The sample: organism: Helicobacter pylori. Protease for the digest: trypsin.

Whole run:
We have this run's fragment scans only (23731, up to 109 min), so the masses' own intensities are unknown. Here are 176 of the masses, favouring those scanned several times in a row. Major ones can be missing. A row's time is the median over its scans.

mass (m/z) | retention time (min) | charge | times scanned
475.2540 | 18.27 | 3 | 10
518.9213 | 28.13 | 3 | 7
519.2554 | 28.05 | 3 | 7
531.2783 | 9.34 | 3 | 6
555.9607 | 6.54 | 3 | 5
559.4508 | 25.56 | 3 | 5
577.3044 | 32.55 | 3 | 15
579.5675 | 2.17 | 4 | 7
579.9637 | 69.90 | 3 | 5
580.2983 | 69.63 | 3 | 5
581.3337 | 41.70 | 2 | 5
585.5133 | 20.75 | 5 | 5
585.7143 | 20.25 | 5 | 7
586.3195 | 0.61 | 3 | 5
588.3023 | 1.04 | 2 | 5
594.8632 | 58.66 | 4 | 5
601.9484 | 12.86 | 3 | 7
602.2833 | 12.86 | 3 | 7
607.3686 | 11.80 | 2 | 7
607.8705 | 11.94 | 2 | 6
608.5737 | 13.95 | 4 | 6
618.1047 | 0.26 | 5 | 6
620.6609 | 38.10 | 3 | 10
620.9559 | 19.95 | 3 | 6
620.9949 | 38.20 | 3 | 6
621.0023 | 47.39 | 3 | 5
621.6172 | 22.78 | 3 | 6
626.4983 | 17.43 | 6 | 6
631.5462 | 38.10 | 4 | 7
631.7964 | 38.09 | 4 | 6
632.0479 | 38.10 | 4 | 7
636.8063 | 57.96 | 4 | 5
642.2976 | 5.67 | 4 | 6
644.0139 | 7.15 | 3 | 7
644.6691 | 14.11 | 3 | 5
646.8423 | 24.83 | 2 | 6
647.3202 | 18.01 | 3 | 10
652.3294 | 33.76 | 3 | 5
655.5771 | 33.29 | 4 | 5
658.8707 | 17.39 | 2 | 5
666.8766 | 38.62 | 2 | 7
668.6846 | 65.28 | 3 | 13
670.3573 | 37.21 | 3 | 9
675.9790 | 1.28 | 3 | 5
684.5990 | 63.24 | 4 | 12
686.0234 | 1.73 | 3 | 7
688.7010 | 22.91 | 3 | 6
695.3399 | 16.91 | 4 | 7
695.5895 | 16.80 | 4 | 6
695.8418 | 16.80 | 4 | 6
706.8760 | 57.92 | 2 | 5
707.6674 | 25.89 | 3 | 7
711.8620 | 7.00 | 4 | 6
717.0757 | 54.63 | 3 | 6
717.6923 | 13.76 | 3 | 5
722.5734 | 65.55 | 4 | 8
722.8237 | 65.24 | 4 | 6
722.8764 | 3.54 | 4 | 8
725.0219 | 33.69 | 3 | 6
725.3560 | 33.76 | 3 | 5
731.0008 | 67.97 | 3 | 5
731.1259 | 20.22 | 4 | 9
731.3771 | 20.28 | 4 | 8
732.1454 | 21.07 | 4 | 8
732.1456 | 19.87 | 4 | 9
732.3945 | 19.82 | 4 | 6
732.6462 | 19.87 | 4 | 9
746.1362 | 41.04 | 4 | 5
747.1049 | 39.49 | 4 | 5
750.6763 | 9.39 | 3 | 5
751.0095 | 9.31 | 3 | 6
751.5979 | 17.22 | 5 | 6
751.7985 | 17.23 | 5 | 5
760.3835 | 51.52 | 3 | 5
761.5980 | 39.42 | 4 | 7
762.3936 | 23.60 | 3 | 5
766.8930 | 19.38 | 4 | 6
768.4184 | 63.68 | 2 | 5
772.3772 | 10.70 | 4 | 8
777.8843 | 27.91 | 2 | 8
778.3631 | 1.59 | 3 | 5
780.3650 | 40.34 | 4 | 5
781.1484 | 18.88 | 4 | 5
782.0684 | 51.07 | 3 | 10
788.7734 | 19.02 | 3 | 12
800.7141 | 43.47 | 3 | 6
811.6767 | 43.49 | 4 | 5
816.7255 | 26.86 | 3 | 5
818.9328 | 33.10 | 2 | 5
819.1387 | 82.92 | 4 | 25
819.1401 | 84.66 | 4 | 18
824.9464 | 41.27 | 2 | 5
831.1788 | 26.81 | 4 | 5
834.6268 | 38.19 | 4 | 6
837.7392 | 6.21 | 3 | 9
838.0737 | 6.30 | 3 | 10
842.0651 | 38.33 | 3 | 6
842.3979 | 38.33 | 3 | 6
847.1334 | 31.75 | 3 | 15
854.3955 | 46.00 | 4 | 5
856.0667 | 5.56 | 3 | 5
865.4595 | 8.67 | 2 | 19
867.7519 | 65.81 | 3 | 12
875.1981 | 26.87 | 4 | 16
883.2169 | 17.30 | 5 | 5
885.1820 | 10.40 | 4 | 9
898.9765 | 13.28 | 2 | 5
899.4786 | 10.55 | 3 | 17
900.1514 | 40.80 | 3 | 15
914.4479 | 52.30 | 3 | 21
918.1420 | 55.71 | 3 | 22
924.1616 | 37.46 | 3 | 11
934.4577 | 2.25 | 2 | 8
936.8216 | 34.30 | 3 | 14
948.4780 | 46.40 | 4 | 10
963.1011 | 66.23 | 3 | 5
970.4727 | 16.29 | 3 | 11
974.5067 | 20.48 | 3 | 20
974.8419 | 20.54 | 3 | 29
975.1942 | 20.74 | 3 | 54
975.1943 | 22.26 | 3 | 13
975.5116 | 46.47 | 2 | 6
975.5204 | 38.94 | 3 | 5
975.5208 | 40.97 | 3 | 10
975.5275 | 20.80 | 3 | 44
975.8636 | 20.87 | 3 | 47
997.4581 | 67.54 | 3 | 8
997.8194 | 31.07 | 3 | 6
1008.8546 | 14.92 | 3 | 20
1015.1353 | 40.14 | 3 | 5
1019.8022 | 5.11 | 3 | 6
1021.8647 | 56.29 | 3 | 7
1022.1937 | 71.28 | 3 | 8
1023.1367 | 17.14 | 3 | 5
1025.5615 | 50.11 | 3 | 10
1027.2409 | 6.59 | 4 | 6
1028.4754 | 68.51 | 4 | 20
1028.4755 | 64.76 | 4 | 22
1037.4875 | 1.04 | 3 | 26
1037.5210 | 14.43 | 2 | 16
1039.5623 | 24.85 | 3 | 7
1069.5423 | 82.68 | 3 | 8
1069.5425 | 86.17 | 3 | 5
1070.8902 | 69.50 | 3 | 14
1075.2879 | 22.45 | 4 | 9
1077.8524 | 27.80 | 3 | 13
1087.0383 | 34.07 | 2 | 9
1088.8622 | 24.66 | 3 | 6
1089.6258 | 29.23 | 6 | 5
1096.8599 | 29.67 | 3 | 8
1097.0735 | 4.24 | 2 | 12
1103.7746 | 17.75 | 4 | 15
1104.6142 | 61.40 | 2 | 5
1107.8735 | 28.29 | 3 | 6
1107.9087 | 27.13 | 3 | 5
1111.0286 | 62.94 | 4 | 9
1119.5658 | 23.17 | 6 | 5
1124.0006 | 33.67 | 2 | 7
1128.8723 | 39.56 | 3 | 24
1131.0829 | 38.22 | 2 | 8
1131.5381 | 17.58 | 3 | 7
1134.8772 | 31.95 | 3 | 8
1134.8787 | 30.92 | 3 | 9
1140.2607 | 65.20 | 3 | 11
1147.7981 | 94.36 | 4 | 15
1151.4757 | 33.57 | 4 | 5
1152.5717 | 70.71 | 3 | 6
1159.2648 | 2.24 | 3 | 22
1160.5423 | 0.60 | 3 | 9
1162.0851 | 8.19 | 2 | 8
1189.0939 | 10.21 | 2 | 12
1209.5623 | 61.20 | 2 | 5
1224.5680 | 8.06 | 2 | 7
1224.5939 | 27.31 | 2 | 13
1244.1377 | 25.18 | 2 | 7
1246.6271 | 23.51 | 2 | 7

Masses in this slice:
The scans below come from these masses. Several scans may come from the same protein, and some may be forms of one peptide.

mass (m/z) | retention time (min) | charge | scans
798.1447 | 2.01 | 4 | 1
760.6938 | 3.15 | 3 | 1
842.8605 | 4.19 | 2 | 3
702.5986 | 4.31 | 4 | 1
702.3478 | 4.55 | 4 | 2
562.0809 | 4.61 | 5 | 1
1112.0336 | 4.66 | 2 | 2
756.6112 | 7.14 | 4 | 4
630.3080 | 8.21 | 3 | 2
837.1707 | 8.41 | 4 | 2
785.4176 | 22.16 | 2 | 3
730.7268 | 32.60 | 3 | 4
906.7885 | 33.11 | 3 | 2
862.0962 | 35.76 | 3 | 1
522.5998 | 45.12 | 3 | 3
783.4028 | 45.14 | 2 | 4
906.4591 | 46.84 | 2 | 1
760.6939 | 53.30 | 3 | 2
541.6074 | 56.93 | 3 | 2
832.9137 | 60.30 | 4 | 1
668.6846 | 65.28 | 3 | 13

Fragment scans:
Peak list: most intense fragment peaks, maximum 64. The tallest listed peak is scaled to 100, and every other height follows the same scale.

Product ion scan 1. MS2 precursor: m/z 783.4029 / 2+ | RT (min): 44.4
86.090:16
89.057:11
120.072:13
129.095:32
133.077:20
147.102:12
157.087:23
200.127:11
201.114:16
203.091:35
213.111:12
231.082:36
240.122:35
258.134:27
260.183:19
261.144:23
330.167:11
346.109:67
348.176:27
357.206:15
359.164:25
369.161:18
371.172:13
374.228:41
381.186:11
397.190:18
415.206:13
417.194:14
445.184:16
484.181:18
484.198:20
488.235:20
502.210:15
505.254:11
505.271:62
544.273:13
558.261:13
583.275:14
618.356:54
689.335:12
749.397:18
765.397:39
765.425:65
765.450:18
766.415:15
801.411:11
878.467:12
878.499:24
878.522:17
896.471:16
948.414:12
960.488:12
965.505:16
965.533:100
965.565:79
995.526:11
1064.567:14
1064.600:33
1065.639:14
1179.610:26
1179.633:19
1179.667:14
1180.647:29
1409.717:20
Assigned peaks: 357.206: y3-NH3, 445.184: internal VTED, 484.198: b5-H2O, 502.210: b5, 505.271: y4, 583.275: b6-H2O, 618.356: y5, 765.425: y6, 878.522: y7, 965.533: y8, 1064.600: y9, 1179.633: y10, 1409.717: y12
Best hit: GVTEDVSLFIMNLK, 99%

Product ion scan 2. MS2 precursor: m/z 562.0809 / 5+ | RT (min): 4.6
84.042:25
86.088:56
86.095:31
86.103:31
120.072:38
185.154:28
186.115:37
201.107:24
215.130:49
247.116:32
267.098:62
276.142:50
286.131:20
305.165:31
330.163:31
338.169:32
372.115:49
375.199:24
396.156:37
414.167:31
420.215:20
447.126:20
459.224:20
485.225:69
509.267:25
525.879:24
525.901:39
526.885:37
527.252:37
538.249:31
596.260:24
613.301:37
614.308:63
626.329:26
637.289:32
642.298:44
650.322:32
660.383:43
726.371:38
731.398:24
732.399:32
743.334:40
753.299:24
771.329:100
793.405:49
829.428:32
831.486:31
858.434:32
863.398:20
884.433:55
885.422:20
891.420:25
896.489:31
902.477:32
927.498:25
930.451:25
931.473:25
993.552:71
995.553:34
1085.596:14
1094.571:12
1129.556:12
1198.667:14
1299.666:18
Assigned peaks: 86.095: imm L/I, 527.252: b4, 613.301: y4, 642.298: b5, 743.334: a6, 771.329: b6, 896.489: y7, 993.552: y8, 1094.571: b9
Best hit: HEFIDELPLREEFGTPGLLQFYR, 90%

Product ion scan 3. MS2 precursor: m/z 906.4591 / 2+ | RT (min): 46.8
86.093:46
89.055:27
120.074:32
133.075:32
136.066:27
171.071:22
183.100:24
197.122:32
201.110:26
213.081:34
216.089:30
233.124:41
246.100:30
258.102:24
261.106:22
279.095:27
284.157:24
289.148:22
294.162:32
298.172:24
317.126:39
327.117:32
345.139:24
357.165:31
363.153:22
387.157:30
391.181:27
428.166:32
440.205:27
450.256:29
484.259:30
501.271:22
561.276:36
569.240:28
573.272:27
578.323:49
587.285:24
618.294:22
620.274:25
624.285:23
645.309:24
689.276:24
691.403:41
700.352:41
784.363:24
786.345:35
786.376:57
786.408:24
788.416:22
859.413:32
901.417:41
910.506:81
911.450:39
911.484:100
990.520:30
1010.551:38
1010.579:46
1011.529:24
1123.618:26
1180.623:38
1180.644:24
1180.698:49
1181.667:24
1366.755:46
Assigned peaks: 86.093: imm L/I, 171.071: b2-H2O, 428.166: b5-H2O, 578.323: y5, 689.276: b7, 691.403: y6, 784.363: b8-H2O, 901.417: b9, 911.484: y8, 1010.579: y9, 1123.618: y10, 1180.644: y11, 1366.755: y12
Best hit: TSGAEWGLVGYIQGVFK, 90%

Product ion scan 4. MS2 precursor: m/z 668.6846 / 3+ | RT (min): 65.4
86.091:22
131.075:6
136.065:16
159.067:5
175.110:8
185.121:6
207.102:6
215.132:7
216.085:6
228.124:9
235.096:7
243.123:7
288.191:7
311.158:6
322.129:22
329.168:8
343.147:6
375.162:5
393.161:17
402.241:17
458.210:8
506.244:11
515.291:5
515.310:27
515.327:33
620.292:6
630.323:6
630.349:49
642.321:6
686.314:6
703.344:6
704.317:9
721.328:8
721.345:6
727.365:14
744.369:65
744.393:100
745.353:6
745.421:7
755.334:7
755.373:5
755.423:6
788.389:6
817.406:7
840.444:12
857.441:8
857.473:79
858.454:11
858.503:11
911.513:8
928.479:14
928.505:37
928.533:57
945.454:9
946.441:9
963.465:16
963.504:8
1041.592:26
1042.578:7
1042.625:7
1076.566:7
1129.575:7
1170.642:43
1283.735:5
Assigned peaks: no assignments
Best hit: unknown

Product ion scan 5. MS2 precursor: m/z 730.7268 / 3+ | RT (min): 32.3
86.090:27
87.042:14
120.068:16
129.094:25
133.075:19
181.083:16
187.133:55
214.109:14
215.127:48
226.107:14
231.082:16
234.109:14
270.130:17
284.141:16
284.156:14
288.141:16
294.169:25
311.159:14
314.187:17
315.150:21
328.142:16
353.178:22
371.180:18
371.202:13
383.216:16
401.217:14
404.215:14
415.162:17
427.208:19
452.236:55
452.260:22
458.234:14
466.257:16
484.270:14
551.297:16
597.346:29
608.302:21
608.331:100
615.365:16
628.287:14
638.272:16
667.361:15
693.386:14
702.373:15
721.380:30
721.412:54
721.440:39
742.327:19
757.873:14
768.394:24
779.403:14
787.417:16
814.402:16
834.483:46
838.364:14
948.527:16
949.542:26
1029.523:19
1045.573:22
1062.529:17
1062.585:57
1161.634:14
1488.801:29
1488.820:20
Assigned peaks: 284.156: b3-H2O, 466.257: y9-NH3(2+), 484.270: b5-H2O, 597.346: b6-H2O, 608.331: y6, 615.365: b6, 721.412: y7, 779.403: y15-H2O(2+), 948.527: y9, 1029.523: b10, 1045.573: y10-NH3, 1062.585: y10, 1161.634: y11, 1488.801: y14
Best hit: TLSSLLSPTEVNNLLGVSAFK, 90%

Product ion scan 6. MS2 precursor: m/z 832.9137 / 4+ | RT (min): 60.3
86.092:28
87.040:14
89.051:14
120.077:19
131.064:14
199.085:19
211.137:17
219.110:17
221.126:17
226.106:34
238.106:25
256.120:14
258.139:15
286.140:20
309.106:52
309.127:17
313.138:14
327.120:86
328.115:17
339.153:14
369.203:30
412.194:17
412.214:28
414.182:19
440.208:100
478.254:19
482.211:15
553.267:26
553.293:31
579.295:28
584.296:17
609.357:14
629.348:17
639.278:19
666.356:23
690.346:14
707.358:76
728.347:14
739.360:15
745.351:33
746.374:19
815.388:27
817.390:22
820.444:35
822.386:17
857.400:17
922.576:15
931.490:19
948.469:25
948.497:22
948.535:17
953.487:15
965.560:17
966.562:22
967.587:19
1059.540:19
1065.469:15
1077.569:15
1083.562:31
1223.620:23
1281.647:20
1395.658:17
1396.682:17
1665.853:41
Assigned peaks: 120.077: imm F, 412.214: a4, 440.208: b4, 478.254: y4, 553.293: b5, 707.358: y6, 820.444: y7, 948.497: y8, 1223.620: y10, 1395.658: y12
Best hit: [-17.0265]-QSQIILPASLFNDPQLNADGFQQLQTTTTR, 60%; alternatively another sequence or form, 40%

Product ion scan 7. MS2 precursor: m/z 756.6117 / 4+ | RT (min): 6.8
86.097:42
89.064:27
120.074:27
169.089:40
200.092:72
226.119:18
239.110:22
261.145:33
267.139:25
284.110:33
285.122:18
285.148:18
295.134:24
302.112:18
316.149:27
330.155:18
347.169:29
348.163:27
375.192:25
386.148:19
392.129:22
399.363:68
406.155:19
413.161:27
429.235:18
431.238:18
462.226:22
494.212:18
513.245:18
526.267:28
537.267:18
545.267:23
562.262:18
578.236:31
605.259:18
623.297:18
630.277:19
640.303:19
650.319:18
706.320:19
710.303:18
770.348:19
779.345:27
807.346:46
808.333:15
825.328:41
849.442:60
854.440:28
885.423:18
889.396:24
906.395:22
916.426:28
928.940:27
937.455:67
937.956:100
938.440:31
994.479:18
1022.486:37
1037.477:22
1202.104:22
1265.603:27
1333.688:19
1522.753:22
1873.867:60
Assigned peaks: 86.097: imm L/I, 347.169: b3, 375.192: y3, 462.226: y4, 562.262: y9(2+), 605.259: b5-H2O, 807.346: b7-H2O, 825.328: b7, 885.423: y7, 906.395: b8-H2O, 928.940: y16-NH3(2+), 937.455: y16(2+), 937.956: y16(2+)+i, 1022.486: y8, 1037.477: b9, 1265.603: y22(2+), 1873.867: y16
Best hit: AQFFEN[+0.9840]SVLLPAFINAHTHFEFSNNK, 80%; alternatively another sequence or form, 20%

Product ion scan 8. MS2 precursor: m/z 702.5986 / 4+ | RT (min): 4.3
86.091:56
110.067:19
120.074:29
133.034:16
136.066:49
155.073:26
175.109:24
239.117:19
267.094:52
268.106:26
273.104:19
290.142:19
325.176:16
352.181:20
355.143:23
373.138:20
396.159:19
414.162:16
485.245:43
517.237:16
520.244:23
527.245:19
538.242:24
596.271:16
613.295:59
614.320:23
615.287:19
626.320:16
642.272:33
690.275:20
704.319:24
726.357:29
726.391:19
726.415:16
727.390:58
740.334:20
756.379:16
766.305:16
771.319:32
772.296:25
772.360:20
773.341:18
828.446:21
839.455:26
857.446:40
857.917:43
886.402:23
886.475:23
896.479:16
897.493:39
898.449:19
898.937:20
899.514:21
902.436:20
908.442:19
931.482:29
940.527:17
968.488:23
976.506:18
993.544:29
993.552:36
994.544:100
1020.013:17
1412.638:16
Assigned peaks: no assignments
Best hit: unassigned

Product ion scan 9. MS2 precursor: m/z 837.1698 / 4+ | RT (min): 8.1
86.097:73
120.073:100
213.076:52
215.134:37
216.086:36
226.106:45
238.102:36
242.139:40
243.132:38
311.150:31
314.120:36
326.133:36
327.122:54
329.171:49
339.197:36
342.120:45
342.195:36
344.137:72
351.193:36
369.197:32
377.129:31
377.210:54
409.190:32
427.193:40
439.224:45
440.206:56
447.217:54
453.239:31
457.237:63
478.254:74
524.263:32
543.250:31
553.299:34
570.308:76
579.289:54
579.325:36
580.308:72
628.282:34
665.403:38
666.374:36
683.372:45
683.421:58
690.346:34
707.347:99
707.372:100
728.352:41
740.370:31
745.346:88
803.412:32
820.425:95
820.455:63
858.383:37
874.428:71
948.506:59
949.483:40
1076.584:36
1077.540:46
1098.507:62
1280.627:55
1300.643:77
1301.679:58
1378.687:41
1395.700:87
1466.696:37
Assigned peaks: 86.097: imm L/I, 377.210: y3, 439.224: b4-H2O, 440.206: b4-NH3, 457.237: b4, 478.254: y4, 553.299: b5-NH3, 665.403: b6-H2O, 666.374: b6-NH3, 683.421: b6, 690.346: y6-NH3, 707.372: y6, 803.412: y7-NH3, 820.455: y7, 948.506: y8, 1076.584: y9, 1378.687: y12-NH3, 1395.700: y12, 1466.696: y13
Best hit: QSQIILPASLFNDPQLNADGFQQLQTTTTR, 90%

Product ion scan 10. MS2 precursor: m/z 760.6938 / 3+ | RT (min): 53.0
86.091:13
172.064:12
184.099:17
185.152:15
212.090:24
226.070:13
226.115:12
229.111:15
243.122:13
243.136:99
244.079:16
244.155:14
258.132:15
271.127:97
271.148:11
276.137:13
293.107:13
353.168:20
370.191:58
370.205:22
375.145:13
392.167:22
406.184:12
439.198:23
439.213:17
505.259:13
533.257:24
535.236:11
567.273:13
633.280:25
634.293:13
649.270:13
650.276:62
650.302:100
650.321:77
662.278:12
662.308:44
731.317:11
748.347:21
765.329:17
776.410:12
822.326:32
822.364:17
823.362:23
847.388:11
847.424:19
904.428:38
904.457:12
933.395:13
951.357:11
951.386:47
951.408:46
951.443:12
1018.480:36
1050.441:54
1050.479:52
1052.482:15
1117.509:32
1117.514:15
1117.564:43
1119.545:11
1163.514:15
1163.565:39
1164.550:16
Assigned peaks: 370.205: b3, 439.213: y3, 535.236: internal YEIE, 633.280: y5-NH3, 650.321: y5, 662.308: b5, 765.329: y6, 822.364: y7, 904.428: b7, 933.395: y8-H2O, 951.408: y8, 1018.480: b8, 1050.479: y9, 1117.564: b9, 1163.565: y10
Best hit: [+57.0215]-NVVYEIENVLVEGDPNYEK, 65%; alternatively another sequence or form, 35%

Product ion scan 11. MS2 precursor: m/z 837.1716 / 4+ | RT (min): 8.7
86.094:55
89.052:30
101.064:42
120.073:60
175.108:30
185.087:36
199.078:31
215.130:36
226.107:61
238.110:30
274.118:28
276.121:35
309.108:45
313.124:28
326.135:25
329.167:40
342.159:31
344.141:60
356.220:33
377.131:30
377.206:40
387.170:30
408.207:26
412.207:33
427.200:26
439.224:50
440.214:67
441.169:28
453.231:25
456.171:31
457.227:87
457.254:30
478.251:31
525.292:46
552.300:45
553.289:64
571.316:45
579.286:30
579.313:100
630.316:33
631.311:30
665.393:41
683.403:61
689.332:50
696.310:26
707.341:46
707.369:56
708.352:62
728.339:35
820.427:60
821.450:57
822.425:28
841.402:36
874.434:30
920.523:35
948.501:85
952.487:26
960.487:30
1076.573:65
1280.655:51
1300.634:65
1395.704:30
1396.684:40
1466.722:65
The same precursor as scan 9. Recurring here: that scan's y6, y8, y9, y12 and y13.
Assigned peaks: 86.094: imm L/I, 439.224: b4-H2O, 440.214: b4-NH3, 553.289: b5-NH3, 579.313: y5, 665.393: b6-H2O, 683.403: b6, 689.332: y12-H2O(2+), 707.369: y6, 920.523: b9-H2O, 948.501: y8, 1076.573: y9, 1280.655: y11, 1395.704: y12, 1466.722: y13
Best hit: QSQIILPASLFNDPQLNADGFQQLQTTTTR, 90%

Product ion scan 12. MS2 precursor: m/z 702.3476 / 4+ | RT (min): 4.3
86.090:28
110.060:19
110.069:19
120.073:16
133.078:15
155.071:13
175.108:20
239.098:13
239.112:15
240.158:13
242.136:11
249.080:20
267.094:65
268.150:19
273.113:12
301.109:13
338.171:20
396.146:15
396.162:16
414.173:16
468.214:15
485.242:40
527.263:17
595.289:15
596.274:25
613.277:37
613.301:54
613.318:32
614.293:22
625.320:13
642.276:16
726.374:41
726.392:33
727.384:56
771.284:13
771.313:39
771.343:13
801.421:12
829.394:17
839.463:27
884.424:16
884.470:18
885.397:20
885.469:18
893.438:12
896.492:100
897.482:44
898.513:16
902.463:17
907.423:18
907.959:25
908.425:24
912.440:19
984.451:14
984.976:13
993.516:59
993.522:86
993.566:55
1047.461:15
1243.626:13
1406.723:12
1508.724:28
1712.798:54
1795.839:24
The same neutral mass as scan 2, in a different charge state and at about the same time. The peaks in common include that scan's b4, b6, y4, y7 and y8.
Assigned peaks: 110.069: imm H, 239.112: a2, 396.162: b3-H2O, 414.173: b3, 468.214: y3-NH3, 485.242: y3, 527.263: b4, 595.289: y4-H2O, 596.274: y4-NH3, 613.301: y4, 642.276: b5, 726.392: y5, 771.343: b6, 839.463: y6, 884.424: b7, 896.492: y7, 907.423: b15(2+), 984.451: b17(2+), 993.566: y8, 1508.724: b12, 1712.798: b14, 1795.839: b15-H2O
Best hit: HEFIDELPLREEFGTPGLLQFYR, 99%

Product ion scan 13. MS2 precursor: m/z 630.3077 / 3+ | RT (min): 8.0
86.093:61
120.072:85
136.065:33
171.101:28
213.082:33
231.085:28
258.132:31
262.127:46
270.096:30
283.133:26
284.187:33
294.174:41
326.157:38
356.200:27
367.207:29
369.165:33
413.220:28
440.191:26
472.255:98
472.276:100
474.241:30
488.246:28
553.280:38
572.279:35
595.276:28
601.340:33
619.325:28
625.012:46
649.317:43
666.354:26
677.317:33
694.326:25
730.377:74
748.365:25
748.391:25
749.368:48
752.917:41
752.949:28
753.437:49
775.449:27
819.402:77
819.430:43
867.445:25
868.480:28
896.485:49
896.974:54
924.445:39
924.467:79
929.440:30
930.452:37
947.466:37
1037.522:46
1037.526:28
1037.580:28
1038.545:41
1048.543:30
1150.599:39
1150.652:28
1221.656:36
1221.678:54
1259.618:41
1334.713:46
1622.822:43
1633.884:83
Assigned peaks: 86.093: imm L/I, 472.276: y4, 474.241: y8(2+), 595.276: b5, 601.340: y5-H2O, 677.317: b6-NH3, 730.377: y6-H2O, 748.391: y6, 819.430: y7, 924.467: b8-H2O, 930.452: y8-NH3, 947.466: y8, 1048.543: y9
Best hit: LGFYNVFTQAEFPLDK, 90%

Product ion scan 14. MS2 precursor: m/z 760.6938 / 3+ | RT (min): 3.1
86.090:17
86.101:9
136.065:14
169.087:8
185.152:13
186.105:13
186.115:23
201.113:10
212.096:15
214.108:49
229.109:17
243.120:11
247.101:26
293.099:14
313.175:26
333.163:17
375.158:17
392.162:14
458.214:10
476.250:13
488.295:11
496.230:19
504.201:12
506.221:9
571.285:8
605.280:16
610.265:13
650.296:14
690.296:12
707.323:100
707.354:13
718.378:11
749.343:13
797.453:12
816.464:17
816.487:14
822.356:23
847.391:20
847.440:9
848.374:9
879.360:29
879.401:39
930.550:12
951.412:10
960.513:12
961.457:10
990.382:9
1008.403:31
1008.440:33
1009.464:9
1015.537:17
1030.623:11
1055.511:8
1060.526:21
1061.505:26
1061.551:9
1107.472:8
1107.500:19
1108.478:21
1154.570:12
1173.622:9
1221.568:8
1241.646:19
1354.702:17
Assigned peaks: 476.250: b4, 690.296: y5-NH3, 707.323: y5, 718.378: b6, 822.356: y6, 879.401: y7, 961.457: b8, 1008.440: y8, 1060.526: b9, 1107.500: y9, 1173.622: b10
Best hit: NVVYEIENVLVEGDPNYE[+57.0215]K, 55%; alternatively NVVYEIENVLVE[+57.0215]GDPNYEK, 10%; alternatively NVVYEIENVLVEGDPNYEK[+57.0215], 10%; alternatively another sequence or form, 25%
Localization is not certain.

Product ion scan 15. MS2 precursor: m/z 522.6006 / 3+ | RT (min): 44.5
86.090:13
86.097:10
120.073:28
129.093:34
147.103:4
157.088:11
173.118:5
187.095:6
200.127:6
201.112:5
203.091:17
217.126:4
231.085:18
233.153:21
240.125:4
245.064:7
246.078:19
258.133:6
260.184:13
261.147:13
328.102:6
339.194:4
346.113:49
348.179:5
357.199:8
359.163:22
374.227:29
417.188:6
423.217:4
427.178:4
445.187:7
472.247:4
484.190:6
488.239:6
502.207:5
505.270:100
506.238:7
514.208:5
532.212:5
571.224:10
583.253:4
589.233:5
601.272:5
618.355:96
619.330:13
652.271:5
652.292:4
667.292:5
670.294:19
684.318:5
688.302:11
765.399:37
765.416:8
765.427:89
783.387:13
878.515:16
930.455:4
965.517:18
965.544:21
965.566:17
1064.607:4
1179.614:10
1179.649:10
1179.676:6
Same neutral mass as scan 1, at another charge and at about the same time. The peaks in common include scan 1's b5, y4, y5, y6, y7, y8, y9 and y10.
Assigned peaks: 86.097: imm L/I, 445.187: internal VTED, 484.190: b5-H2O, 502.207: b5, 505.270: y4, 506.238: internal FIMN, 601.272: b6, 618.355: y5, 670.294: b7-H2O, 688.302: b7, 765.427: y6, 783.387: b8-H2O, 878.515: y7, 930.455: b9-H2O, 965.544: y8, 1064.607: y9, 1179.649: y10
Best hit: GVTEDVSLFIMNLK, 90%

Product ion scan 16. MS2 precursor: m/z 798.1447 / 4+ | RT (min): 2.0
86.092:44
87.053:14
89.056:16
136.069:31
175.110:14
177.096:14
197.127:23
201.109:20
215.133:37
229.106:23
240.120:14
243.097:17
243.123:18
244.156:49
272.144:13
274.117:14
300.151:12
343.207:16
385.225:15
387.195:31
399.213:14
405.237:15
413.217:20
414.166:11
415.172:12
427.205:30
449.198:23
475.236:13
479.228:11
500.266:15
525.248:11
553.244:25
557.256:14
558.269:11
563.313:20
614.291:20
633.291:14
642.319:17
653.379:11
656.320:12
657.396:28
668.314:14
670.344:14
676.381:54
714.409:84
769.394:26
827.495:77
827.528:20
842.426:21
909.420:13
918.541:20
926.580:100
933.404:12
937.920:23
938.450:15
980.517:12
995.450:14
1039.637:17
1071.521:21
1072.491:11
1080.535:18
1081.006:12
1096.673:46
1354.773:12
Assigned peaks: 563.313: y5, 614.291: b5, 668.314: b12(2+), 909.420: b16(2+), 918.541: y8, 937.920: b17(2+), 1354.773: y13-H2O
Best hit: EISHFLNTQGHAYGFDGLNGLEILGYVPK, 60%; alternatively another sequence or form, 40%

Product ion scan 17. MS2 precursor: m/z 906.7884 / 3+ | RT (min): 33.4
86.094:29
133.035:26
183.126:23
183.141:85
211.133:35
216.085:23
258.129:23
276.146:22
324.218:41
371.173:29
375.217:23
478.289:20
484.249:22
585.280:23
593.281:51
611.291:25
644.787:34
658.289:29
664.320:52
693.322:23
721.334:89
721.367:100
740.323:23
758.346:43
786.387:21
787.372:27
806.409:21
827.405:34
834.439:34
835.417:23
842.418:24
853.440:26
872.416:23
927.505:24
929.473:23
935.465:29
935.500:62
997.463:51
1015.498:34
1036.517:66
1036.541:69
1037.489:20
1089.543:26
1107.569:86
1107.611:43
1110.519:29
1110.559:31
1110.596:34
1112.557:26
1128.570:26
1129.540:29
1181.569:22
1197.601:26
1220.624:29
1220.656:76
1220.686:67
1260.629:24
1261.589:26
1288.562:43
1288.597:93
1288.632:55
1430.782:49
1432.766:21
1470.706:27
Assigned peaks: 86.094: imm L/I, 371.173: internal LC[+57.0215]P, 693.322: b13(2+), 740.323: b7-H2O, 758.346: b7, 806.409: b15(2+), 935.500: y9, 997.463: b10-H2O, 1015.498: b10, 1036.541: y10, 1089.543: y11-H2O, 1107.569: y11, 1110.559: b11-H2O, 1128.570: b11, 1220.656: y12, 1288.597: b12, 1430.782: y14
Best hit: FGLSDHTIGSLC[+57.0215]PILATALGASM[+15.9949]IEK, 90%

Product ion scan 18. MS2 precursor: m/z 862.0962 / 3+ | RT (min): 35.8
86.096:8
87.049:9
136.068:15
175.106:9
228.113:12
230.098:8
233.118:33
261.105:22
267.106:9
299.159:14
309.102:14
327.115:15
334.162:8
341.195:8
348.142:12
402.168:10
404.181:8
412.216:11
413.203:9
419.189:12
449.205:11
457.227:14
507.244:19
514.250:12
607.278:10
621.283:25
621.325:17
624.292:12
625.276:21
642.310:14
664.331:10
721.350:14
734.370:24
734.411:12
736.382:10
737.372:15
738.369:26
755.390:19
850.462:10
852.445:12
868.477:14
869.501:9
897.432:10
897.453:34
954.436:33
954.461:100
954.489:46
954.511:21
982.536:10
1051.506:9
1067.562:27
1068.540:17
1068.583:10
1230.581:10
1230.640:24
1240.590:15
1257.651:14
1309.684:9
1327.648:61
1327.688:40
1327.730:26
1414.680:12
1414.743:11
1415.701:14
Assigned peaks: 86.096: imm L/I, 449.205: internal TSPY, 642.310: b6, 664.331: y11(2+), 738.369: b7-NH3, 755.390: b7, 850.462: b8-H2O, 868.477: b8, 897.453: y7, 954.489: y8, 982.536: b9, 1067.562: y9, 1230.640: y10, 1257.651: b12, 1327.688: y11
Best hit: QTNLGQLLNSTSPYLGYINANFR, 90%

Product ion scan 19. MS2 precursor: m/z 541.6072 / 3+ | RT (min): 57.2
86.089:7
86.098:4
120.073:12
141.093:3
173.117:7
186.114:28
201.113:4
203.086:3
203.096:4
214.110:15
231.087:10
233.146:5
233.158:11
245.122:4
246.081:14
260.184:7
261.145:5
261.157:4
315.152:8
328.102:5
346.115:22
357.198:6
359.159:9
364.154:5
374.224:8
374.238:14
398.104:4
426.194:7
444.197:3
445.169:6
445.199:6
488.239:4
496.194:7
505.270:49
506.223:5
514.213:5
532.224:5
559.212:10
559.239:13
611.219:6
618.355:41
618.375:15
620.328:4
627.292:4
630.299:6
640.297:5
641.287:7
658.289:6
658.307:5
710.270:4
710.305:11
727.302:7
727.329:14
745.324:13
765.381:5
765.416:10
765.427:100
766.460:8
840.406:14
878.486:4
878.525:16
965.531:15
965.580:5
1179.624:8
Relative to scan 1, the neutral mass is about 57.01 Da heavier. Shared peaks include scan 1's y4, y5, y6, y7, y8 and y10.
Assigned peaks: 86.098: imm L/I, 261.157: internal LF, 374.238: y3, 426.194: b4-H2O, 444.197: b4, 488.239: y4-NH3, 505.270: y4, 559.239: b5, 618.355: y5, 630.299: a6, 640.297: b6-H2O, 658.307: b6, 727.329: b7-H2O, 745.324: b7, 765.427: y6, 840.406: b8-H2O, 878.525: y7, 965.531: y8, 1179.624: y10
Best hit: [+57.0215]-GVTEDVSLFIMNLK, 70%; alternatively another sequence or form, 30%

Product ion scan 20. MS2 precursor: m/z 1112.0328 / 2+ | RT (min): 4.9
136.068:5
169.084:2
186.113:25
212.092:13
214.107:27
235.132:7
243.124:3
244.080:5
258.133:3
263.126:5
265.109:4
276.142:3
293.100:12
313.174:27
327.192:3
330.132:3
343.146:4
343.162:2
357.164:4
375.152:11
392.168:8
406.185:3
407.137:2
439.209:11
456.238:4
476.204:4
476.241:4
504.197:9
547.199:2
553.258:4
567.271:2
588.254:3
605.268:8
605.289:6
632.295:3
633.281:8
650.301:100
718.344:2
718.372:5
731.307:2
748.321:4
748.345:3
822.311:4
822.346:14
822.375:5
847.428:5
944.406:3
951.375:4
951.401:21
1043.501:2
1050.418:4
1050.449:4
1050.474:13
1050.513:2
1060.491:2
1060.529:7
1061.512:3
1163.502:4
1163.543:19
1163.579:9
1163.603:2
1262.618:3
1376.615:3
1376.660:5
Assigned peaks: 439.209: y3, 476.241: b4, 553.258: y4, 588.254: b5-NH3, 605.289: b5, 632.295: y5-H2O, 633.281: y5-NH3, 650.301: y5, 718.372: b6, 748.321: y6-NH3, 822.375: y7, 847.428: b7, 951.401: y8, 1043.501: b9-NH3, 1050.474: y9, 1060.529: b9, 1163.543: y10, 1262.618: y11, 1376.660: y12
Best hit: NVVYEIENVLVEGDPNYEK, 99%

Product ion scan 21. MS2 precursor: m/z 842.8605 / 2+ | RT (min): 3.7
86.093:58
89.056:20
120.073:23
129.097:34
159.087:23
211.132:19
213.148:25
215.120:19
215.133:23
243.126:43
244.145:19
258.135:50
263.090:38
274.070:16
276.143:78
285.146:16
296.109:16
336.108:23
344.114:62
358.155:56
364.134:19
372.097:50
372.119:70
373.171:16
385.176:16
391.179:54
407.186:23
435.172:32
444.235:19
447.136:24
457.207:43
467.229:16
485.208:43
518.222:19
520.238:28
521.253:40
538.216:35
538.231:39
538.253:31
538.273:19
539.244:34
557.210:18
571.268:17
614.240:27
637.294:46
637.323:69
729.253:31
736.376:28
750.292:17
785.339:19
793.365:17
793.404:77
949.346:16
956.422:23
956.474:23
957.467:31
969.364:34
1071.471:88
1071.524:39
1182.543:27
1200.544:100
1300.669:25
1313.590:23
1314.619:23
Assigned peaks: 372.119: b3, 373.171: y3-H2O, 391.179: y3, 457.207: a4, 485.208: b4, 520.238: y4-H2O, 538.253: y4, 614.240: b5, 637.323: y5, 736.376: y6, 793.404: y7, 949.346: b8, 956.474: y8, 1071.471: y9, 1182.543: y10-H2O, 1200.544: y10
Best hit: C[+39.9949]EVLEDYGVVFDEK, 70%; alternatively another sequence or form, 30%

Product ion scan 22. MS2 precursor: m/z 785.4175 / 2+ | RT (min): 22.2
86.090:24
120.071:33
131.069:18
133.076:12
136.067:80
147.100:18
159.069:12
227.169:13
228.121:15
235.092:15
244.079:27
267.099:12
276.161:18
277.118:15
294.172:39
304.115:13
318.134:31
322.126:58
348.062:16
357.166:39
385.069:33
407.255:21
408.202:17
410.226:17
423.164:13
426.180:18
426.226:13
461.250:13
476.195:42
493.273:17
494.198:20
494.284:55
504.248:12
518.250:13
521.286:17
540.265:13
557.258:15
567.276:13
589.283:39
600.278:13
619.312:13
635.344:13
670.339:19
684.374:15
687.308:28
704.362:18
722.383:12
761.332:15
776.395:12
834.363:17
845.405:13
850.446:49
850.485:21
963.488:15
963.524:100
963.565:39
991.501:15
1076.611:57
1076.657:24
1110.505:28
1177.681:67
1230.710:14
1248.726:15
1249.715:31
Assigned peaks: 963.488: b9, 963.565: y8, 1177.681: y10, 1230.710: y11-H2O, 1248.726: y11
Best hit: SAYATLLENISLFK, 90%

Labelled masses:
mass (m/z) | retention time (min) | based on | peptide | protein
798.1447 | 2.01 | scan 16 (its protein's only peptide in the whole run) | EISHFLNTQGHAYGFDGLNGLEILGYVPK (uncertain) | Uncharacterized protein (A0A2A6THA0), if the peptide is right (rests on one peptide)
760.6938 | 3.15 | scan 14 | NVVYEIENVLVEGDPNYE[+57.0215]K (uncertain) | rpoA, if the peptide is right
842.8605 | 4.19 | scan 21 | C[+39.9949]EVLEDYGVVFDEK (uncertain) | Metal-dependent hydrolase (A0A7K1NYB4), if the peptide is right
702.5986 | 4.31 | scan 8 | unassigned | -
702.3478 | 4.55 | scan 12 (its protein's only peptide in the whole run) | HEFIDELPLREEFGTPGLLQFYR | Aminotransferase class V-fold PLP-dependent enzyme (A0A7K1P104) (rests on one peptide)
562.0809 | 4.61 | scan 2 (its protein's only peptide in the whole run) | HEFIDELPLREEFGTPGLLQFYR | Aminotransferase class V-fold PLP-dependent enzyme (A0A7K1P104) (rests on one peptide)
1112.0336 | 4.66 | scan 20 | NVVYEIENVLVEGDPNYEK | rpoA
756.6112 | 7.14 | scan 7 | AQFFEN[+0.9840]SVLLPAFINAHTHFEFSNNK (uncertain) | Metal-dependent hydrolase (A0A7K1NYB4), if the peptide is right
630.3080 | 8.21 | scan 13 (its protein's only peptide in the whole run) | LGFYNVFTQAEFPLDK | Uncharacterized protein (A0A1V3BLI8) (rests on one peptide)
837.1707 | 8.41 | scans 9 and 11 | QSQIILPASLFNDPQLNADGFQQLQTTTTR | Outer membrane beta-barrel protein (A0ABD7CEH1)
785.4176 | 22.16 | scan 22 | SAYATLLENISLFK | 16S rRNA (Guanine(966)-N(2))-methyltransferase RsmD (A0AB36KCH6)
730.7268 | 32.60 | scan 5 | TLSSLLSPTEVNNLLGVSAFK | a variant or close relative of Toxin (A0A7K1P1H8)
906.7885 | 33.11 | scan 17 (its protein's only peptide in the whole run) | FGLSDHTIGSLC[+57.0215]PILATALGASM[+15.9949]IEK | a variant or close relative of pseI (rests on one peptide)
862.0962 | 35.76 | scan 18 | QTNLGQLLNSTSPYLGYINANFR | Toxin (A0A7K1P1H8)
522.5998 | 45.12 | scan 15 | GVTEDVSLFIMNLK | rpoA
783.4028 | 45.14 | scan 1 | GVTEDVSLFIMNLK | rpoA
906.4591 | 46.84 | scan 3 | TSGAEWGLVGYIQGVFK | Toxin (A0A7K1P1H8)
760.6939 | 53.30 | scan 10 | [+57.0215]-NVVYEIENVLVEGDPNYEK (uncertain) | rpoA, if the peptide is right
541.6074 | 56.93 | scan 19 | [+57.0215]-GVTEDVSLFIMNLK (uncertain) | rpoA, if the peptide is right
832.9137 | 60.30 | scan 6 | [-17.0265]-QSQIILPASLFNDPQLNADGFQQLQTTTTR (uncertain) | Outer membrane beta-barrel protein (A0ABD7CEH1), if the peptide is right
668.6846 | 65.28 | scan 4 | unassigned | -

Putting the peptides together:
- Scans 1, 15 and 20: 2 peptides of DNA-directed RNA polymerase subunit alpha (rpoA, Q9ZJT5). These scans cover residues 73-86 and 185-203 of its 344 residues. Scans 10, 14 and 19 may belong here too.
- Scans 3, 5 and 18: 3 peptides of Toxin (F7218_05675, A0A7K1P1H8) or of its close relatives.